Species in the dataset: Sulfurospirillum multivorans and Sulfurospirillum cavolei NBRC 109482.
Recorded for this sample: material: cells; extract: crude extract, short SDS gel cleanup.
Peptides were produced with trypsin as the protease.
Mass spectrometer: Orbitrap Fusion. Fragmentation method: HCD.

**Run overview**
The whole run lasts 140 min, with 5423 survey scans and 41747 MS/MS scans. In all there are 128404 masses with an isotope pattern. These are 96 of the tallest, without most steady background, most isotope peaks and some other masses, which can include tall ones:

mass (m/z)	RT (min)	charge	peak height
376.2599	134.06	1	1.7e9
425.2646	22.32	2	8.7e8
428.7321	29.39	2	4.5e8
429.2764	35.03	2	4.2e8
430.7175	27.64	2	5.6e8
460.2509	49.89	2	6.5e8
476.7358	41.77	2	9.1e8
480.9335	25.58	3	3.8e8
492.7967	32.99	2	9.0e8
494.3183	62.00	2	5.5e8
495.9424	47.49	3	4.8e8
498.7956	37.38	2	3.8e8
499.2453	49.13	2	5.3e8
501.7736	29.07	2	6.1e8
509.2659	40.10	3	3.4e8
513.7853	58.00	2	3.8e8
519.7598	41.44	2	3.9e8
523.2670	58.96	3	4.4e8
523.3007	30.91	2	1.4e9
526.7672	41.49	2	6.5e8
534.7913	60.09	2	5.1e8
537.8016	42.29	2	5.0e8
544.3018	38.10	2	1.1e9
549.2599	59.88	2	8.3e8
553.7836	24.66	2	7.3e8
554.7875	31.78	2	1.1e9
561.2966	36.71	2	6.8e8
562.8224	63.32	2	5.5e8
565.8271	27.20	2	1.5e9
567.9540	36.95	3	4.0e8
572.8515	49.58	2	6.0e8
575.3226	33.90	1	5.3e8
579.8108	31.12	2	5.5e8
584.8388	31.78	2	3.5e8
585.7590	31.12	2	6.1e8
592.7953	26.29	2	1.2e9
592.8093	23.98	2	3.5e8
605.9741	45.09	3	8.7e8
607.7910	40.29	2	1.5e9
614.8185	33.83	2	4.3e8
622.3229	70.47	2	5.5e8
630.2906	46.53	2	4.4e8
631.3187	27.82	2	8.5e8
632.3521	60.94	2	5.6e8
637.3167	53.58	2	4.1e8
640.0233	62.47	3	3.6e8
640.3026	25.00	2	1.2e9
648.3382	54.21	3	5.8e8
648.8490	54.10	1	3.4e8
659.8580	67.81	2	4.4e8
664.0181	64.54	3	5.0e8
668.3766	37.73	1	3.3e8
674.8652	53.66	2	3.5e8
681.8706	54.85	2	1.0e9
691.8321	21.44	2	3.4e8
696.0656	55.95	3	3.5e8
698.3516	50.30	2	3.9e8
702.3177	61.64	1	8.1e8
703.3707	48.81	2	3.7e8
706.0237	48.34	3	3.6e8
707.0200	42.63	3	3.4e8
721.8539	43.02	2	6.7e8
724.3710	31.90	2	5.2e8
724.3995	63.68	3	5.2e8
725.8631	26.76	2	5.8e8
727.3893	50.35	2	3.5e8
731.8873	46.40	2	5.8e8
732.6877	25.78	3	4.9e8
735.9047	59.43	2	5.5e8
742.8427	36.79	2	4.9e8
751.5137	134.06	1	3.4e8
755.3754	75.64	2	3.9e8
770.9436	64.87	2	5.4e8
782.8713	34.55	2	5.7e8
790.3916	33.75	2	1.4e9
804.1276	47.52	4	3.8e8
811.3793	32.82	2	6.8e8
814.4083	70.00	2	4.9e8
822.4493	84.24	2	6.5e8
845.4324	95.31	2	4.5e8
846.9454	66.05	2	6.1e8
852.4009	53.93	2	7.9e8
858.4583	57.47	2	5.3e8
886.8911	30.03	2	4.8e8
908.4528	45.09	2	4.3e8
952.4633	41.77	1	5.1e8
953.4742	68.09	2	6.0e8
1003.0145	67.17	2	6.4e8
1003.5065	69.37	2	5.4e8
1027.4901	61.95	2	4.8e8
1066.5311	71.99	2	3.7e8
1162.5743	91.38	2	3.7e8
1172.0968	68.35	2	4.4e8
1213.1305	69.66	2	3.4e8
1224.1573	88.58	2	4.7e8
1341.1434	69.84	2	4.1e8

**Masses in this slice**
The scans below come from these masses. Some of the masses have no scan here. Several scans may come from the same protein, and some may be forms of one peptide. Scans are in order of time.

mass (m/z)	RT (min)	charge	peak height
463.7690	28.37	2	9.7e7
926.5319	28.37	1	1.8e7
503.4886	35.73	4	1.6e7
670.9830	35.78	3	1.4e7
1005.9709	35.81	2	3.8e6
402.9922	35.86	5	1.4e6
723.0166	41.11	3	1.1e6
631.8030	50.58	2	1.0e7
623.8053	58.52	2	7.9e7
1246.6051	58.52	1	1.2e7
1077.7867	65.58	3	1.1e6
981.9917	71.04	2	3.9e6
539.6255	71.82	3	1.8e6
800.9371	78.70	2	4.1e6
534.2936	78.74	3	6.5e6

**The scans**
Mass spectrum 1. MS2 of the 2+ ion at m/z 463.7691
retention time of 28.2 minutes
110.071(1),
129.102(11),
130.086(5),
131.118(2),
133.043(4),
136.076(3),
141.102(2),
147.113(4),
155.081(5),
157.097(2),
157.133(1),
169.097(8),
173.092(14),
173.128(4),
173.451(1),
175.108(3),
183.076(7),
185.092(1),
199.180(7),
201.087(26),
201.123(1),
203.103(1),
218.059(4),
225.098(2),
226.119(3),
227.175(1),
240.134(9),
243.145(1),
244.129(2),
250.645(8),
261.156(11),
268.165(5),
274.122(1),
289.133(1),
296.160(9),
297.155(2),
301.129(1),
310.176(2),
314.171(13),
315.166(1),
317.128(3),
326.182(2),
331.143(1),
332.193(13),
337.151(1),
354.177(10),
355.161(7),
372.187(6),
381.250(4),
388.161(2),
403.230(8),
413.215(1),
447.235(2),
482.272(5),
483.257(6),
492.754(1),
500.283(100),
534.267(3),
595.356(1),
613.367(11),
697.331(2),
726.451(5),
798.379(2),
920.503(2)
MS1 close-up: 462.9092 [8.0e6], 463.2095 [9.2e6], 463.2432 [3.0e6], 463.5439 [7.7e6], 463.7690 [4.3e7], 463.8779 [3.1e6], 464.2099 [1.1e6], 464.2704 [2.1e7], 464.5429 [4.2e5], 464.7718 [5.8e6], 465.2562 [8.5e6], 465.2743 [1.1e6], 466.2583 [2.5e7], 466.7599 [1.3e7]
What each peak is:
129.10  y1-H2O
130.09  y1-NH3
141.10  int. PA-CO
147.11  y1
169.10  int. PA
173.09  a2
183.08  b2-H2O
199.18  int. LI-CO
201.09  b2
227.18  int. LI
240.13  int. PAA
243.15  y2-H2O
244.13  y2-NH3
250.65  y5^2+
261.16  y2
296.16  b3-H2O
314.17  b3
315.17  y3-NH3
332.19  y3
354.18  int. PAAN
403.23  y4
483.26  y5-NH3
500.28  y5
613.37  y6
726.45  y7
Top candidate: EALIPAANK, probability 99%

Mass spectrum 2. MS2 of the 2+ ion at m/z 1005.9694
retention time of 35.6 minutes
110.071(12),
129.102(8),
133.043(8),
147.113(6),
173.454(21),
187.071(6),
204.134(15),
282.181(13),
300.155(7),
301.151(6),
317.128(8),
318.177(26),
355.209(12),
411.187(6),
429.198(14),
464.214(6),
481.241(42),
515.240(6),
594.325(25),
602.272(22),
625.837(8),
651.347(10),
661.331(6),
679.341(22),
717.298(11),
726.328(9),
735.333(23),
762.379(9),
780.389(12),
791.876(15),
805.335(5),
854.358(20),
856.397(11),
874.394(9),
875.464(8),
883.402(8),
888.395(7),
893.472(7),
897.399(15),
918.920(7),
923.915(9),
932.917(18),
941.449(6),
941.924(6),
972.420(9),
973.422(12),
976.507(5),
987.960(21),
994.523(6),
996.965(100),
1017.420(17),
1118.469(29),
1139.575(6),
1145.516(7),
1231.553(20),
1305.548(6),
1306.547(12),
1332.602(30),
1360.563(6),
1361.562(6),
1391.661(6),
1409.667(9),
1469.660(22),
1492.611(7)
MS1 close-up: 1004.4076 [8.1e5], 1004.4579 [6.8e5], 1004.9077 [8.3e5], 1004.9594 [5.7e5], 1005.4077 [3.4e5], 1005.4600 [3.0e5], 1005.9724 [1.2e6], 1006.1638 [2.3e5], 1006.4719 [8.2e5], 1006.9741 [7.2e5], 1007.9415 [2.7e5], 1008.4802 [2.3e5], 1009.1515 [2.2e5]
What each peak is:
110.07  imm(H)
129.10  y1-H2O
133.04  imm(C(cam))
147.11  y1
187.07  b2
300.16  b3
355.21  y3
411.19  b4-H2O
429.20  b4
481.24  int. ELHT
515.24  y4
602.27  y5
651.35  a6
661.33  b6-H2O
679.34  b6
717.30  y6
726.33  y12-H2O^2+
735.33  y12^2+
762.38  b7-H2O
780.39  b7
791.88  y13^2+
854.36  y7
856.40  y14^2+
875.46  b8-H2O
888.40  b15-H2O^2+
893.47  b8
897.40  b15^2+
923.92  b16-H2O^2+
932.92  b16^2+
941.45  y16^2+
976.51  b9-H2O
994.52  b9
996.97  prec-H2O^2+
1017.42  y8
1118.47  y9
1139.58  b10-H2O
1231.55  y10
1332.60  y11
1391.66  b12-H2O
1409.67  b12
1469.66  y12
Top candidate: EGIELHTLTYHDSC[+57.0215]HAK, probability 99%

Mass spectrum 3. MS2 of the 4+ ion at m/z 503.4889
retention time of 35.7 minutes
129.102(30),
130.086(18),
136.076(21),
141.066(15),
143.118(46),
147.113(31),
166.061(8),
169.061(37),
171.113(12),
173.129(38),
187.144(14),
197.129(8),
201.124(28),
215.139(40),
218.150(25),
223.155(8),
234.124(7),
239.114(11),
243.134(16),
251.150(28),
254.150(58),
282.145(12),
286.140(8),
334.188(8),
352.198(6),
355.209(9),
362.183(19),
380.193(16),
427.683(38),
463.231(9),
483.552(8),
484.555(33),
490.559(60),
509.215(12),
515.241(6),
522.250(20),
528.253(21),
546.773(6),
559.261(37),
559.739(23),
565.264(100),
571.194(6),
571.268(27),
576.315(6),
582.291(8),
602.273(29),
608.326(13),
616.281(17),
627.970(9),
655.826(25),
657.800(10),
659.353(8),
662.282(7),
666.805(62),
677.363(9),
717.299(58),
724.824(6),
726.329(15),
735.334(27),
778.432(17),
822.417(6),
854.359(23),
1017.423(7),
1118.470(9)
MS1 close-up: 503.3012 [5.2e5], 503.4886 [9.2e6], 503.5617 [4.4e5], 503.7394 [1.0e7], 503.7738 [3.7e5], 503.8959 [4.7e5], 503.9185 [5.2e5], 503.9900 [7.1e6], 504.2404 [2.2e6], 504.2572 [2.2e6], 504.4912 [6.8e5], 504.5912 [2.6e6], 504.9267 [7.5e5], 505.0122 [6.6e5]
Same neutral mass as scan 2, at another charge and at about the same time. Shared peaks include scan 2's y3, y4, y5, y6, y7, y8, y9 and y12^2+.
What each peak is:
129.10  y1-H2O
130.09  y1-NH3
136.08  imm(Y)
143.12  int. GI-CO
147.11  y1
169.06  b2-H2O
171.11  int. GI
187.14  int. TL-CO
197.13  int. TL-H2O
201.12  y2-NH3
215.14  int. TL
218.15  y2
223.16  int. LH-CO
239.11  int. HT
243.13  int. IE
251.15  int. LH
282.15  b3-H2O
334.19  int. LHT-H2O
352.20  int. LHT
355.21  y3
362.18  int. ELH-H2O
380.19  int. ELH
427.68  y7^2+
490.56  y12^3+
509.22  y8^2+
515.24  y4
528.25  y13^3+
559.74  y9^2+
571.27  y14^3+
602.27  y5
616.28  y10^2+
627.97  y16^3+
657.80  y11-H2O^2+
666.81  y11^2+
717.30  y6
726.33  y12-H2O^2+
735.33  y12^2+
854.36  y7
1017.42  y8
1118.47  y9
Top candidate: EGIELHTLTYHDSC[+57.0215]HAK, probability 99%

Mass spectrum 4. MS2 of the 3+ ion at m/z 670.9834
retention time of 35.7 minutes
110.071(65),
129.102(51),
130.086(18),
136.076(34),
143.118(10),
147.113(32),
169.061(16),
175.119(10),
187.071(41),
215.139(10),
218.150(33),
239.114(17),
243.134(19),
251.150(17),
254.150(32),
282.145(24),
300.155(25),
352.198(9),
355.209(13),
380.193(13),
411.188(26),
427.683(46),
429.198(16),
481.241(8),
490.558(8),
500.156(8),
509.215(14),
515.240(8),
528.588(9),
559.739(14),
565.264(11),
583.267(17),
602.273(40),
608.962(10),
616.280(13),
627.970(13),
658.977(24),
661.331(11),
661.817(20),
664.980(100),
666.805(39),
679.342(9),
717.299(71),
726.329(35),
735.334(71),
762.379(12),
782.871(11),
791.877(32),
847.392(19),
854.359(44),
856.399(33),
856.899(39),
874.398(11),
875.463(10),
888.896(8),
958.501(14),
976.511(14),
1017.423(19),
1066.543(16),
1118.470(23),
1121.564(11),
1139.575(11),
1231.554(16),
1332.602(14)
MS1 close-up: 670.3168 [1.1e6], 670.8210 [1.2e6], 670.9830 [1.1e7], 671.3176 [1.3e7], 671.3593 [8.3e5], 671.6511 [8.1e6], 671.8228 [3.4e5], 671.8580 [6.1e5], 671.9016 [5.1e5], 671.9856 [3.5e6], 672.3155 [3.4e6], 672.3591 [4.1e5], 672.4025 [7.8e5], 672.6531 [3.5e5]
The same neutral mass as scan 3, in a different charge state and at about the same time. Recurring here: scan 3's y8, y8^2+, y9, y9^2+, y10^2+, y11^2+, y12^2+ and y16^3+.
What each peak is:
110.07  imm(H)
129.10  y1-H2O
130.09  y1-NH3
136.08  imm(Y)
147.11  y1
169.06  b2-H2O
187.07  b2
215.14  int. TL
218.15  y2
239.11  int. HT
243.13  int. IE
251.15  int. LH
282.15  b3-H2O
300.16  b3
352.20  int. LHT
355.21  y3
380.19  int. ELH
411.19  b4-H2O
427.68  y7^2+
429.20  b4
481.24  int. ELHT
500.16  int. HDSC[+57.0215]
509.22  y8^2+
515.24  y4
559.74  y9^2+
602.27  y5
608.96  y15^3+
616.28  y10^2+
627.97  y16^3+
661.33  b6-H2O
664.98  prec-H2O^3+
666.81  y11^2+
679.34  b6
717.30  y6
726.33  y12-H2O^2+
735.33  y12^2+
762.38  b7-H2O
782.87  y13-H2O^2+
791.88  y13^2+
847.39  y14-H2O^2+
854.36  y7
856.40  y14^2+
856.90  y14^2+ isotope
875.46  b8-H2O
976.51  b9-H2O
1017.42  y8
1118.47  y9
1139.58  b10-H2O
1231.55  y10
1332.60  y11
Top candidate: EGIELHTLTYHDSC[+57.0215]HAK, probability 99%

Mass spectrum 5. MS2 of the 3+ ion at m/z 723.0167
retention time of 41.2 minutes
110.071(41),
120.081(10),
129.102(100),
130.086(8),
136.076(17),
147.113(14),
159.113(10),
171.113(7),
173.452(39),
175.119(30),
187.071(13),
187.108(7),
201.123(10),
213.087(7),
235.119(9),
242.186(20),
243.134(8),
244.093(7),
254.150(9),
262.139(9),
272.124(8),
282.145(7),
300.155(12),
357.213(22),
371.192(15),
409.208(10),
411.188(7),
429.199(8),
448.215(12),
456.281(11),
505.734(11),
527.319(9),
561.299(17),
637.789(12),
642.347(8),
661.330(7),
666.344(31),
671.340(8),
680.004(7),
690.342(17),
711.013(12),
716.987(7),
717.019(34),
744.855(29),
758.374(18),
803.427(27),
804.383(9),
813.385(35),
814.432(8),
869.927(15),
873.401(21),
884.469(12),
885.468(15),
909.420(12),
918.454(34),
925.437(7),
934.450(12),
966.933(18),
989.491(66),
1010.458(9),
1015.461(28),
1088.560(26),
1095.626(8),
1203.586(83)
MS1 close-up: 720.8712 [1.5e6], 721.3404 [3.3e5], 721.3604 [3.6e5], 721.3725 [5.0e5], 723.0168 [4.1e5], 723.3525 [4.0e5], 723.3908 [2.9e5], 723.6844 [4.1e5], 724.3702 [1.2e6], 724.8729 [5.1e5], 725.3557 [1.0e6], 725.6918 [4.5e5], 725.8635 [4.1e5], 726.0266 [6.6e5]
Relative to scan 4, this peptide measures about 156.10 Da heavier. The peaks in common include that scan's b2, b3 and b4. Shifted by that mass, divided by the ion's charge: that scan's y4 to 671.34 (y5 here), y5 to 758.37 (y6 here), y6 to 873.40 (y7 here), y7 to 1010.46 (y8 here), y7^2+ to 505.73 (y8^2+ here).
What each peak is:
110.07  imm(H)
136.08  imm(Y)
175.12  y1
187.07  b2
282.15  b3-H2O
300.16  b3
411.19  b4-H2O
429.20  b4
505.73  y8^2+
637.79  y10^2+
661.33  b6-H2O
671.34  y5
680.00  y17^3+
717.02  prec-H2O^3+
744.86  y12^2+
758.37  y6
804.38  y13-H2O^2+
813.39  y13^2+
869.93  y14^2+
873.40  y7
925.44  y15-H2O^2+
934.45  y15^2+
1010.46  y8
Top candidate: EGIELHTLTYHDSC[+57.0215]HAKR, probability 99%

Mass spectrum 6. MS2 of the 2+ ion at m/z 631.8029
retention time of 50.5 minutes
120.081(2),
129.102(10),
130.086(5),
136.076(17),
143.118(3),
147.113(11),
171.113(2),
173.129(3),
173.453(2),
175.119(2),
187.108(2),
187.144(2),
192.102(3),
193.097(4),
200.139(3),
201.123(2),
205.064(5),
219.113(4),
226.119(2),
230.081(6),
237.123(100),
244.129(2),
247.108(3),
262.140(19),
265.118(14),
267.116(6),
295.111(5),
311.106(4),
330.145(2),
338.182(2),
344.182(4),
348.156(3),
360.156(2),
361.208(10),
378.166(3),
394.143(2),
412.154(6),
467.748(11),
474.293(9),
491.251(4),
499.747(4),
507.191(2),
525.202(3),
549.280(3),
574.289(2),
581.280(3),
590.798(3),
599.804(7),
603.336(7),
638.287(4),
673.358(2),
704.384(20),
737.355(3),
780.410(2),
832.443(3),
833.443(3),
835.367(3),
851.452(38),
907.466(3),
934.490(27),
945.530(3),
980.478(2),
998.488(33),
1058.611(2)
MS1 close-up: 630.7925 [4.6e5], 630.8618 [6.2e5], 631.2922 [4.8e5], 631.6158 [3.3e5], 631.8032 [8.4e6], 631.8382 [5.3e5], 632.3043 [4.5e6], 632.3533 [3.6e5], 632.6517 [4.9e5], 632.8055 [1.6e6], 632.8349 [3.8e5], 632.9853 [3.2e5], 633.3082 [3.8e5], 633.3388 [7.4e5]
What each peak is:
120.08  imm(F)
129.10  y1-H2O
130.09  y1-NH3
136.08  imm(Y)
147.11  y1
237.12  a2
244.13  y2-H2O
247.11  b2-H2O
262.14  y2
265.12  b2
267.12  int. M[+15.9949]F-CO
295.11  int. M[+15.9949]F
311.11  int. YM[+15.9949]
344.18  y3-NH3
348.16  b3-CH4SO
360.16  int. FTE-H2O
361.21  y3
378.17  int. FTE
394.14  b3-H2O
412.15  b3
467.75  y8-CH4SO^2+
474.29  y4
491.25  int. FTEL
499.75  y8^2+
525.20  int. M[+15.9949]FTE
549.28  y9-CH4SO^2+
581.28  y9^2+
599.80  prec-CH4SO^2+
603.34  y5
704.38  y6
833.44  y7-H2O
851.45  y7
934.49  y8-CH4SO
980.48  y8-H2O
998.49  y8
Top candidate: TYM[+15.9949]FTELVDK, probability 99%

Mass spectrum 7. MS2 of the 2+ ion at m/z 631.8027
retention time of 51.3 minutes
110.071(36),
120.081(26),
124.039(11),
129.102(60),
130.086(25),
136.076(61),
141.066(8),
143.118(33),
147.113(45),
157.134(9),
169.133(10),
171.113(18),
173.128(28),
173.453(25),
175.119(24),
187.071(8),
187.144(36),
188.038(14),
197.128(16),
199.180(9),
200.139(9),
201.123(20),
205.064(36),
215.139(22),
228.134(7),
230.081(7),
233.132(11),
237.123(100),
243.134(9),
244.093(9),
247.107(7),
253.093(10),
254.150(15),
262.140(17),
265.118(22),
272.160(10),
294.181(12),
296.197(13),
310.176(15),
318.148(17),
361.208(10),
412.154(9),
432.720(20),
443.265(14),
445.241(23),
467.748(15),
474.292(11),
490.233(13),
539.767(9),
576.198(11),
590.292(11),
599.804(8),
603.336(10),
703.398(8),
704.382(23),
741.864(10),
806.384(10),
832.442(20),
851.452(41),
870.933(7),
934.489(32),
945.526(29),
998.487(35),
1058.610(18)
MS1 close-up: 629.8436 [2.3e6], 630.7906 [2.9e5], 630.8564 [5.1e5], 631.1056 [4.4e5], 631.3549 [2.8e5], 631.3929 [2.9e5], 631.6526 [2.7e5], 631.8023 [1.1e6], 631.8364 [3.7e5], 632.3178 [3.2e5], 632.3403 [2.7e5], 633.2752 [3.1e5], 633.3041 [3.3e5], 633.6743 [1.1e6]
Same precursor as scan 6. Recurring here: that scan's y1, y2, y3, y4, y5, y6, y7 and y8.
What each peak is:
120.08  imm(F)
129.10  y1-H2O
130.09  y1-NH3
136.08  imm(Y)
147.11  y1
237.12  a2
247.11  b2-H2O
262.14  y2
265.12  b2
361.21  y3
412.15  b3
474.29  y4
599.80  prec-CH4SO^2+
603.34  y5
704.38  y6
851.45  y7
934.49  y8-CH4SO
998.49  y8
Top candidate: TYM[+15.9949]FTELVDK, probability 99%

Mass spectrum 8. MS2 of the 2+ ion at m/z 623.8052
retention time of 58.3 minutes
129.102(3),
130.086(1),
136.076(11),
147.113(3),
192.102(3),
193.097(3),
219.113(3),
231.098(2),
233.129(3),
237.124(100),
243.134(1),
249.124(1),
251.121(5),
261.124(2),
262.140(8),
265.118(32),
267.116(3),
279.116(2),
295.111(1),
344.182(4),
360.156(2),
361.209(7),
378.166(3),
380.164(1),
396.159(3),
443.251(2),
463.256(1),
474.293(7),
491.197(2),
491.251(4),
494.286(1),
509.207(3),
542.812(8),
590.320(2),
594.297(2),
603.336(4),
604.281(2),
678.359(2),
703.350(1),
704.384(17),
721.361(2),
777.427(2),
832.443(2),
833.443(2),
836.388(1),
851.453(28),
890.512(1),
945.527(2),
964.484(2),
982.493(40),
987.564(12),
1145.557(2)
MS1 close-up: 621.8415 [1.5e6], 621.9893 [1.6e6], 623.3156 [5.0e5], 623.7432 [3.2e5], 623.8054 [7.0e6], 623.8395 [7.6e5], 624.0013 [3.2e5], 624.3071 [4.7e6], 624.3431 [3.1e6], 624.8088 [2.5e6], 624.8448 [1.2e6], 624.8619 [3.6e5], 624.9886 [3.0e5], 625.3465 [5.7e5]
Compared with scan 7, this peptide measures about 15.99 Da lighter. Shared peaks include that scan's b2, y1, y2, y3, y4, y5, y6 and y7. Shifted by that mass: scan 7's b3 to 396.16, y8 to 982.49.
What each peak is:
129.10  y1-H2O
130.09  y1-NH3
136.08  imm(Y)
147.11  y1
231.10  int. TE
237.12  a2
243.13  int. EL
249.12  int. FT
251.12  int. MF-CO
262.14  y2
265.12  b2
267.12  int. YM-CO
279.12  int. MF
295.11  int. YM
344.18  y3-NH3
360.16  int. FTE-H2O
361.21  y3
378.17  int. FTE
380.16  int. MFT
396.16  b3
443.25  int. TELV
474.29  y4
491.25  int. FTEL
509.21  int. MFTE
603.34  y5
704.38  y6
833.44  y7-H2O
851.45  y7
964.48  y8-H2O
982.49  y8
1145.56  y9
Top candidate: TYMFTELVDK, probability 99%

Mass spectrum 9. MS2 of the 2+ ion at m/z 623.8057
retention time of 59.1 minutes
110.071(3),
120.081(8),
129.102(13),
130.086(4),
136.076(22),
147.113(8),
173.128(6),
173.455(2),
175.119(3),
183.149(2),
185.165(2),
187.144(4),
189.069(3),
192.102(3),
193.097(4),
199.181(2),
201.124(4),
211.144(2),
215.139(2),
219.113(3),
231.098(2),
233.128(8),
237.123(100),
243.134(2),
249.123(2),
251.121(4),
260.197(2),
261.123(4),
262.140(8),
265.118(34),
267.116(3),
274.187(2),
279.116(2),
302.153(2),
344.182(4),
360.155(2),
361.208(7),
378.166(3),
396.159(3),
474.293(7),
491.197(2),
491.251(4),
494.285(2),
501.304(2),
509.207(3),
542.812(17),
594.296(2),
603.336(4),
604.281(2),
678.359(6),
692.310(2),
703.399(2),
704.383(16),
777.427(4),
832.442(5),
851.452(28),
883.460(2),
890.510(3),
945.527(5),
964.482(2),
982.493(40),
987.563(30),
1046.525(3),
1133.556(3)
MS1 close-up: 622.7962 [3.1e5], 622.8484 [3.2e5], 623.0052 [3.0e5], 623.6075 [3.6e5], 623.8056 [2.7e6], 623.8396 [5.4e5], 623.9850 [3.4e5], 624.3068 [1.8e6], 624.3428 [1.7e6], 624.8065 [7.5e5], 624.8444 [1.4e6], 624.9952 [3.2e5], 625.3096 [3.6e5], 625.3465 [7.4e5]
Same precursor as scan 8. Recurring here: that scan's y1, y2, y3, y4, y5, y6, y7 and y8.
What each peak is:
120.08  imm(F)
129.10  y1-H2O
130.09  y1-NH3
136.08  imm(Y)
147.11  y1
215.14  int. EL-CO
231.10  int. TE
237.12  a2
243.13  int. EL
249.12  int. FT
251.12  int. MF-CO
262.14  y2
265.12  b2
279.12  int. MF
344.18  y3-NH3
360.16  int. FTE-H2O
361.21  y3
378.17  int. FTE
396.16  b3
474.29  y4
491.25  int. FTEL
509.21  int. MFTE
603.34  y5
704.38  y6
851.45  y7
964.48  y8-H2O
982.49  y8
Top candidate: TYMFTELVDK, probability 99%

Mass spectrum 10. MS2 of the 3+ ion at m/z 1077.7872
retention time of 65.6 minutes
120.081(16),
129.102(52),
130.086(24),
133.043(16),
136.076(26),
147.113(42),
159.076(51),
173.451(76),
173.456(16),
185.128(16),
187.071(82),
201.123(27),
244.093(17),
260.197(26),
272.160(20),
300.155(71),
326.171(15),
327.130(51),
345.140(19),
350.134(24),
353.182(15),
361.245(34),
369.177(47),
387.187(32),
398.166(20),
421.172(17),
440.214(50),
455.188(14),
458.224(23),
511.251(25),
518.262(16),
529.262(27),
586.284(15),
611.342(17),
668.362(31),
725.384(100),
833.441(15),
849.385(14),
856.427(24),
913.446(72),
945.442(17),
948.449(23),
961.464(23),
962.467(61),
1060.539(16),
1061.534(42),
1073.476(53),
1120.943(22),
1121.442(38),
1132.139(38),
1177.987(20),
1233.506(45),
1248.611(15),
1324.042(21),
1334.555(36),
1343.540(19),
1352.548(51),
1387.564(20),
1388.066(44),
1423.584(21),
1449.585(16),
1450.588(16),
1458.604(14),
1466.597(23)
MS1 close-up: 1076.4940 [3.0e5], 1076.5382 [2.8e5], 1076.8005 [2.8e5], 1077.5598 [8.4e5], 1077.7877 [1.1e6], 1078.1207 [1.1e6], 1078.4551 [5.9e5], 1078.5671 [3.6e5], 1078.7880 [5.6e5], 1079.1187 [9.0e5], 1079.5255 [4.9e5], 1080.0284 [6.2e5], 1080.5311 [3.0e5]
What each peak is:
129.10  y1-H2O
130.09  y1-NH3
133.04  imm(C(cam))
136.08  imm(Y)
147.11  y1
159.08  a2
185.13  int. AL
187.07  b2
201.12  int. LS
244.09  int. NE
260.20  y2
272.16  a3
300.16  b3
326.17  y6-NH3^2+
350.13  int. GYE
361.25  y3
369.18  b4-H2O
387.19  b4
421.17  int. AGYE
440.21  b5-H2O
458.22  b5
511.25  b6-H2O
529.26  b6
586.28  b7
611.34  y5
668.36  y6
725.38  y7
856.43  y8
913.45  y9
1073.48  y10
1120.94  y19^2+
1121.44  y19^2+ isotope
1233.51  y11
1248.61  b12
1334.56  y12
1343.54  y23-NH3^2+
1387.56  y24^2+
1388.07  y24^2+ isotope
1449.59  y13
1450.59  y13 isotope
1466.60  y26^2+
Top candidate: DALSAAGYEIKEMNEC[+57.0215]DTC[+57.0215]C[+57.0215]GMGGSYTIK, probability 99%

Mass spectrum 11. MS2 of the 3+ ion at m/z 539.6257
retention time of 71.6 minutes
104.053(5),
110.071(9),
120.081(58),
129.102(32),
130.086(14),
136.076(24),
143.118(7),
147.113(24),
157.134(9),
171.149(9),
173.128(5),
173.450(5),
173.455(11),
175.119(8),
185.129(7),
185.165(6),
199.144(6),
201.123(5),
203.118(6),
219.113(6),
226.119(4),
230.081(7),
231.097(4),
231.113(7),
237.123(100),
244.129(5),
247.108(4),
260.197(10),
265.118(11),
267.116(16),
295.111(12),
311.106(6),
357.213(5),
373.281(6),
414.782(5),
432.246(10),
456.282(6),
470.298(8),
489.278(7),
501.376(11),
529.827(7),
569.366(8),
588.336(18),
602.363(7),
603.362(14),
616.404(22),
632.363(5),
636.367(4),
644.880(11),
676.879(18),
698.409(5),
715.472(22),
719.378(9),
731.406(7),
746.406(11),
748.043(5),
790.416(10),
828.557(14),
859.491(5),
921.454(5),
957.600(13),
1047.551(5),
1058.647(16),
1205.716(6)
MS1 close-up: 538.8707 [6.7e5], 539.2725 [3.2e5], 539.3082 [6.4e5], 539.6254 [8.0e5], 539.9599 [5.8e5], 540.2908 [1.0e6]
Relative to scan 6, this peptide measures about 354.26 Da heavier. The peaks in common include scan 6's b2 and y1. Moved by the same mass: scan 6's y2 to 616.40 (y5 here), y3 to 715.47 (y6 here), y4 to 828.56 (y7 here), y5 to 957.60 (y8 here), y6 to 1058.65 (y9 here).
What each peak is:
104.05  imm(M)
120.08  imm(F)
129.10  y1-H2O
130.09  y1-NH3
136.08  imm(Y)
147.11  y1
231.10  int. TE
237.12  a2
244.13  int. DK
247.11  b2-H2O
260.20  y2
265.12  b2
267.12  int. M[+15.9949]F-CO
295.11  int. M[+15.9949]F
311.11  int. YM[+15.9949]
357.21  int. DKL
373.28  y3
414.78  y7^2+
456.28  int. LVDK
470.30  y8-H2O^2+
501.38  y4
529.83  y9^2+
603.36  y10^2+
616.40  y5
644.88  y11-CH4SO^2+
676.88  y11^2+
715.47  y6
828.56  y7
957.60  y8
1058.65  y9
1205.72  y10
Top candidate: TYM[+15.9949]FTELVDKLIK, probability 99%

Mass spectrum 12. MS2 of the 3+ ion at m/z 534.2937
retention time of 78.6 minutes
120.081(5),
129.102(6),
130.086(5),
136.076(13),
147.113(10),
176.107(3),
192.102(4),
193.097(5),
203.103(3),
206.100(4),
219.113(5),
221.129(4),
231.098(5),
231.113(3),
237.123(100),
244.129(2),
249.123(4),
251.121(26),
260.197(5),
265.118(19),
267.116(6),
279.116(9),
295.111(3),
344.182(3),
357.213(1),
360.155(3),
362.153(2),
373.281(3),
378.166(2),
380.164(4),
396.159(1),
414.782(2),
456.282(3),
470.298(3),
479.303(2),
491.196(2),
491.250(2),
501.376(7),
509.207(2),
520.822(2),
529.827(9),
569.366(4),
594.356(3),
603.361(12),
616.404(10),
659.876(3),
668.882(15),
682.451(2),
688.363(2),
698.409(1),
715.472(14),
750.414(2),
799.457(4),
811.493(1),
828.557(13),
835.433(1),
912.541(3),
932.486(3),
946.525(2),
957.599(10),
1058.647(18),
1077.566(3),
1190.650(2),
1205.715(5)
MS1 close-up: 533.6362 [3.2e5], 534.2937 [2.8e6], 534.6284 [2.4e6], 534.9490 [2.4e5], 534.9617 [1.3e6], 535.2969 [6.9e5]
Against scan 11, the neutral mass is about 16.00 Da lighter. Shared peaks include that scan's y6, y7, y7^2+, y8, y9, y9^2+, y10 and y10^2+. Moved by the same mass, divided by the ion's charge: that scan's y11^2+ to 668.88.
What each peak is:
120.08  imm(F)
129.10  y1-H2O
130.09  y1-NH3
136.08  imm(Y)
147.11  y1
203.10  int. TE-CO
221.13  int. FT-CO
231.10  int. TE
231.11  int. FT-H2O
237.12  a2
244.13  int. DK
249.12  int. FT
251.12  int. MF-CO
260.20  y2
265.12  b2
267.12  int. YM-CO
279.12  int. MF
295.11  int. YM
344.18  int. TEL
357.21  int. DKL
360.16  int. FTE-H2O
362.15  int. MFT-H2O
373.28  y3
378.17  int. FTE
380.16  int. MFT
396.16  b3
414.78  y7^2+
456.28  int. LVDK
470.30  y8-H2O^2+
479.30  y8^2+
491.25  int. FTEL
501.38  y4
509.21  int. MFTE
520.82  y9-H2O^2+
529.83  y9^2+
594.36  y10-H2O^2+
603.36  y10^2+
616.40  y5
659.88  y11-H2O^2+
668.88  y11^2+
715.47  y6
750.41  y12^2+
828.56  y7
957.60  y8
1058.65  y9
1205.72  y10
Top candidate: TYMFTELVDKLIK, probability 99%

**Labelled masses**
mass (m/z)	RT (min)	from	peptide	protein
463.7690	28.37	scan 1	EALIPAANK	Oxidoreductase, YkgE/YkgF-like (A0AA86ALB8)
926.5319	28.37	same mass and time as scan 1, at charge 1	EALIPAANK	Oxidoreductase, YkgE/YkgF-like (A0AA86ALB8)
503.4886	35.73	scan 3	EGIELHTLTYHDSC[+57.0215]HAK	Oxidoreductase, YkgE/YkgF-like (A0AA86ALB8)
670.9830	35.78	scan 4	EGIELHTLTYHDSC[+57.0215]HAK	Oxidoreductase, YkgE/YkgF-like (A0AA86ALB8)
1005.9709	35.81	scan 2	EGIELHTLTYHDSC[+57.0215]HAK	Oxidoreductase, YkgE/YkgF-like (A0AA86ALB8)
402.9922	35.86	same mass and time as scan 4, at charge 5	EGIELHTLTYHDSC[+57.0215]HAK	Oxidoreductase, YkgE/YkgF-like (A0AA86ALB8)
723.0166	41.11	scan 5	EGIELHTLTYHDSC[+57.0215]HAKR	Oxidoreductase, YkgE/YkgF-like (A0AA86ALB8)
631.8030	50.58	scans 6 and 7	TYM[+15.9949]FTELVDK	Oxidoreductase, YkgE/YkgF-like (A0AA86ALB8)
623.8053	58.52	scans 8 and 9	TYMFTELVDK	Oxidoreductase, YkgE/YkgF-like (A0AA86ALB8)
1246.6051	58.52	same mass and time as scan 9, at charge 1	TYMFTELVDK	Oxidoreductase, YkgE/YkgF-like (A0AA86ALB8)
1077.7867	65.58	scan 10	DALSAAGYEIKEMNEC[+57.0215]DTC[+57.0215]C[+57.0215]GMGGSYTIK	Oxidoreductase, YkgE/YkgF-like (A0AA86ALB8)
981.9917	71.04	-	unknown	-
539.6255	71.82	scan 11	TYM[+15.9949]FTELVDKLIK	Oxidoreductase, YkgE/YkgF-like (A0AA86ALB8)
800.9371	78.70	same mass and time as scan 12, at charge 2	TYMFTELVDKLIK	Oxidoreductase, YkgE/YkgF-like (A0AA86ALB8)
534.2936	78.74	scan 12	TYMFTELVDKLIK	Oxidoreductase, YkgE/YkgF-like (A0AA86ALB8)

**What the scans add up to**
- Scans 1, 2, 3, 4, 5, 6, 7, 8, 9, 10, 11 and 12: 6 peptides of Oxidoreductase, YkgE/YkgF-like (SMUL_1318, A0AA86ALB8). These scans cover residues 560-568, 573-585, 593-610 and 620-648 of its 708 residues.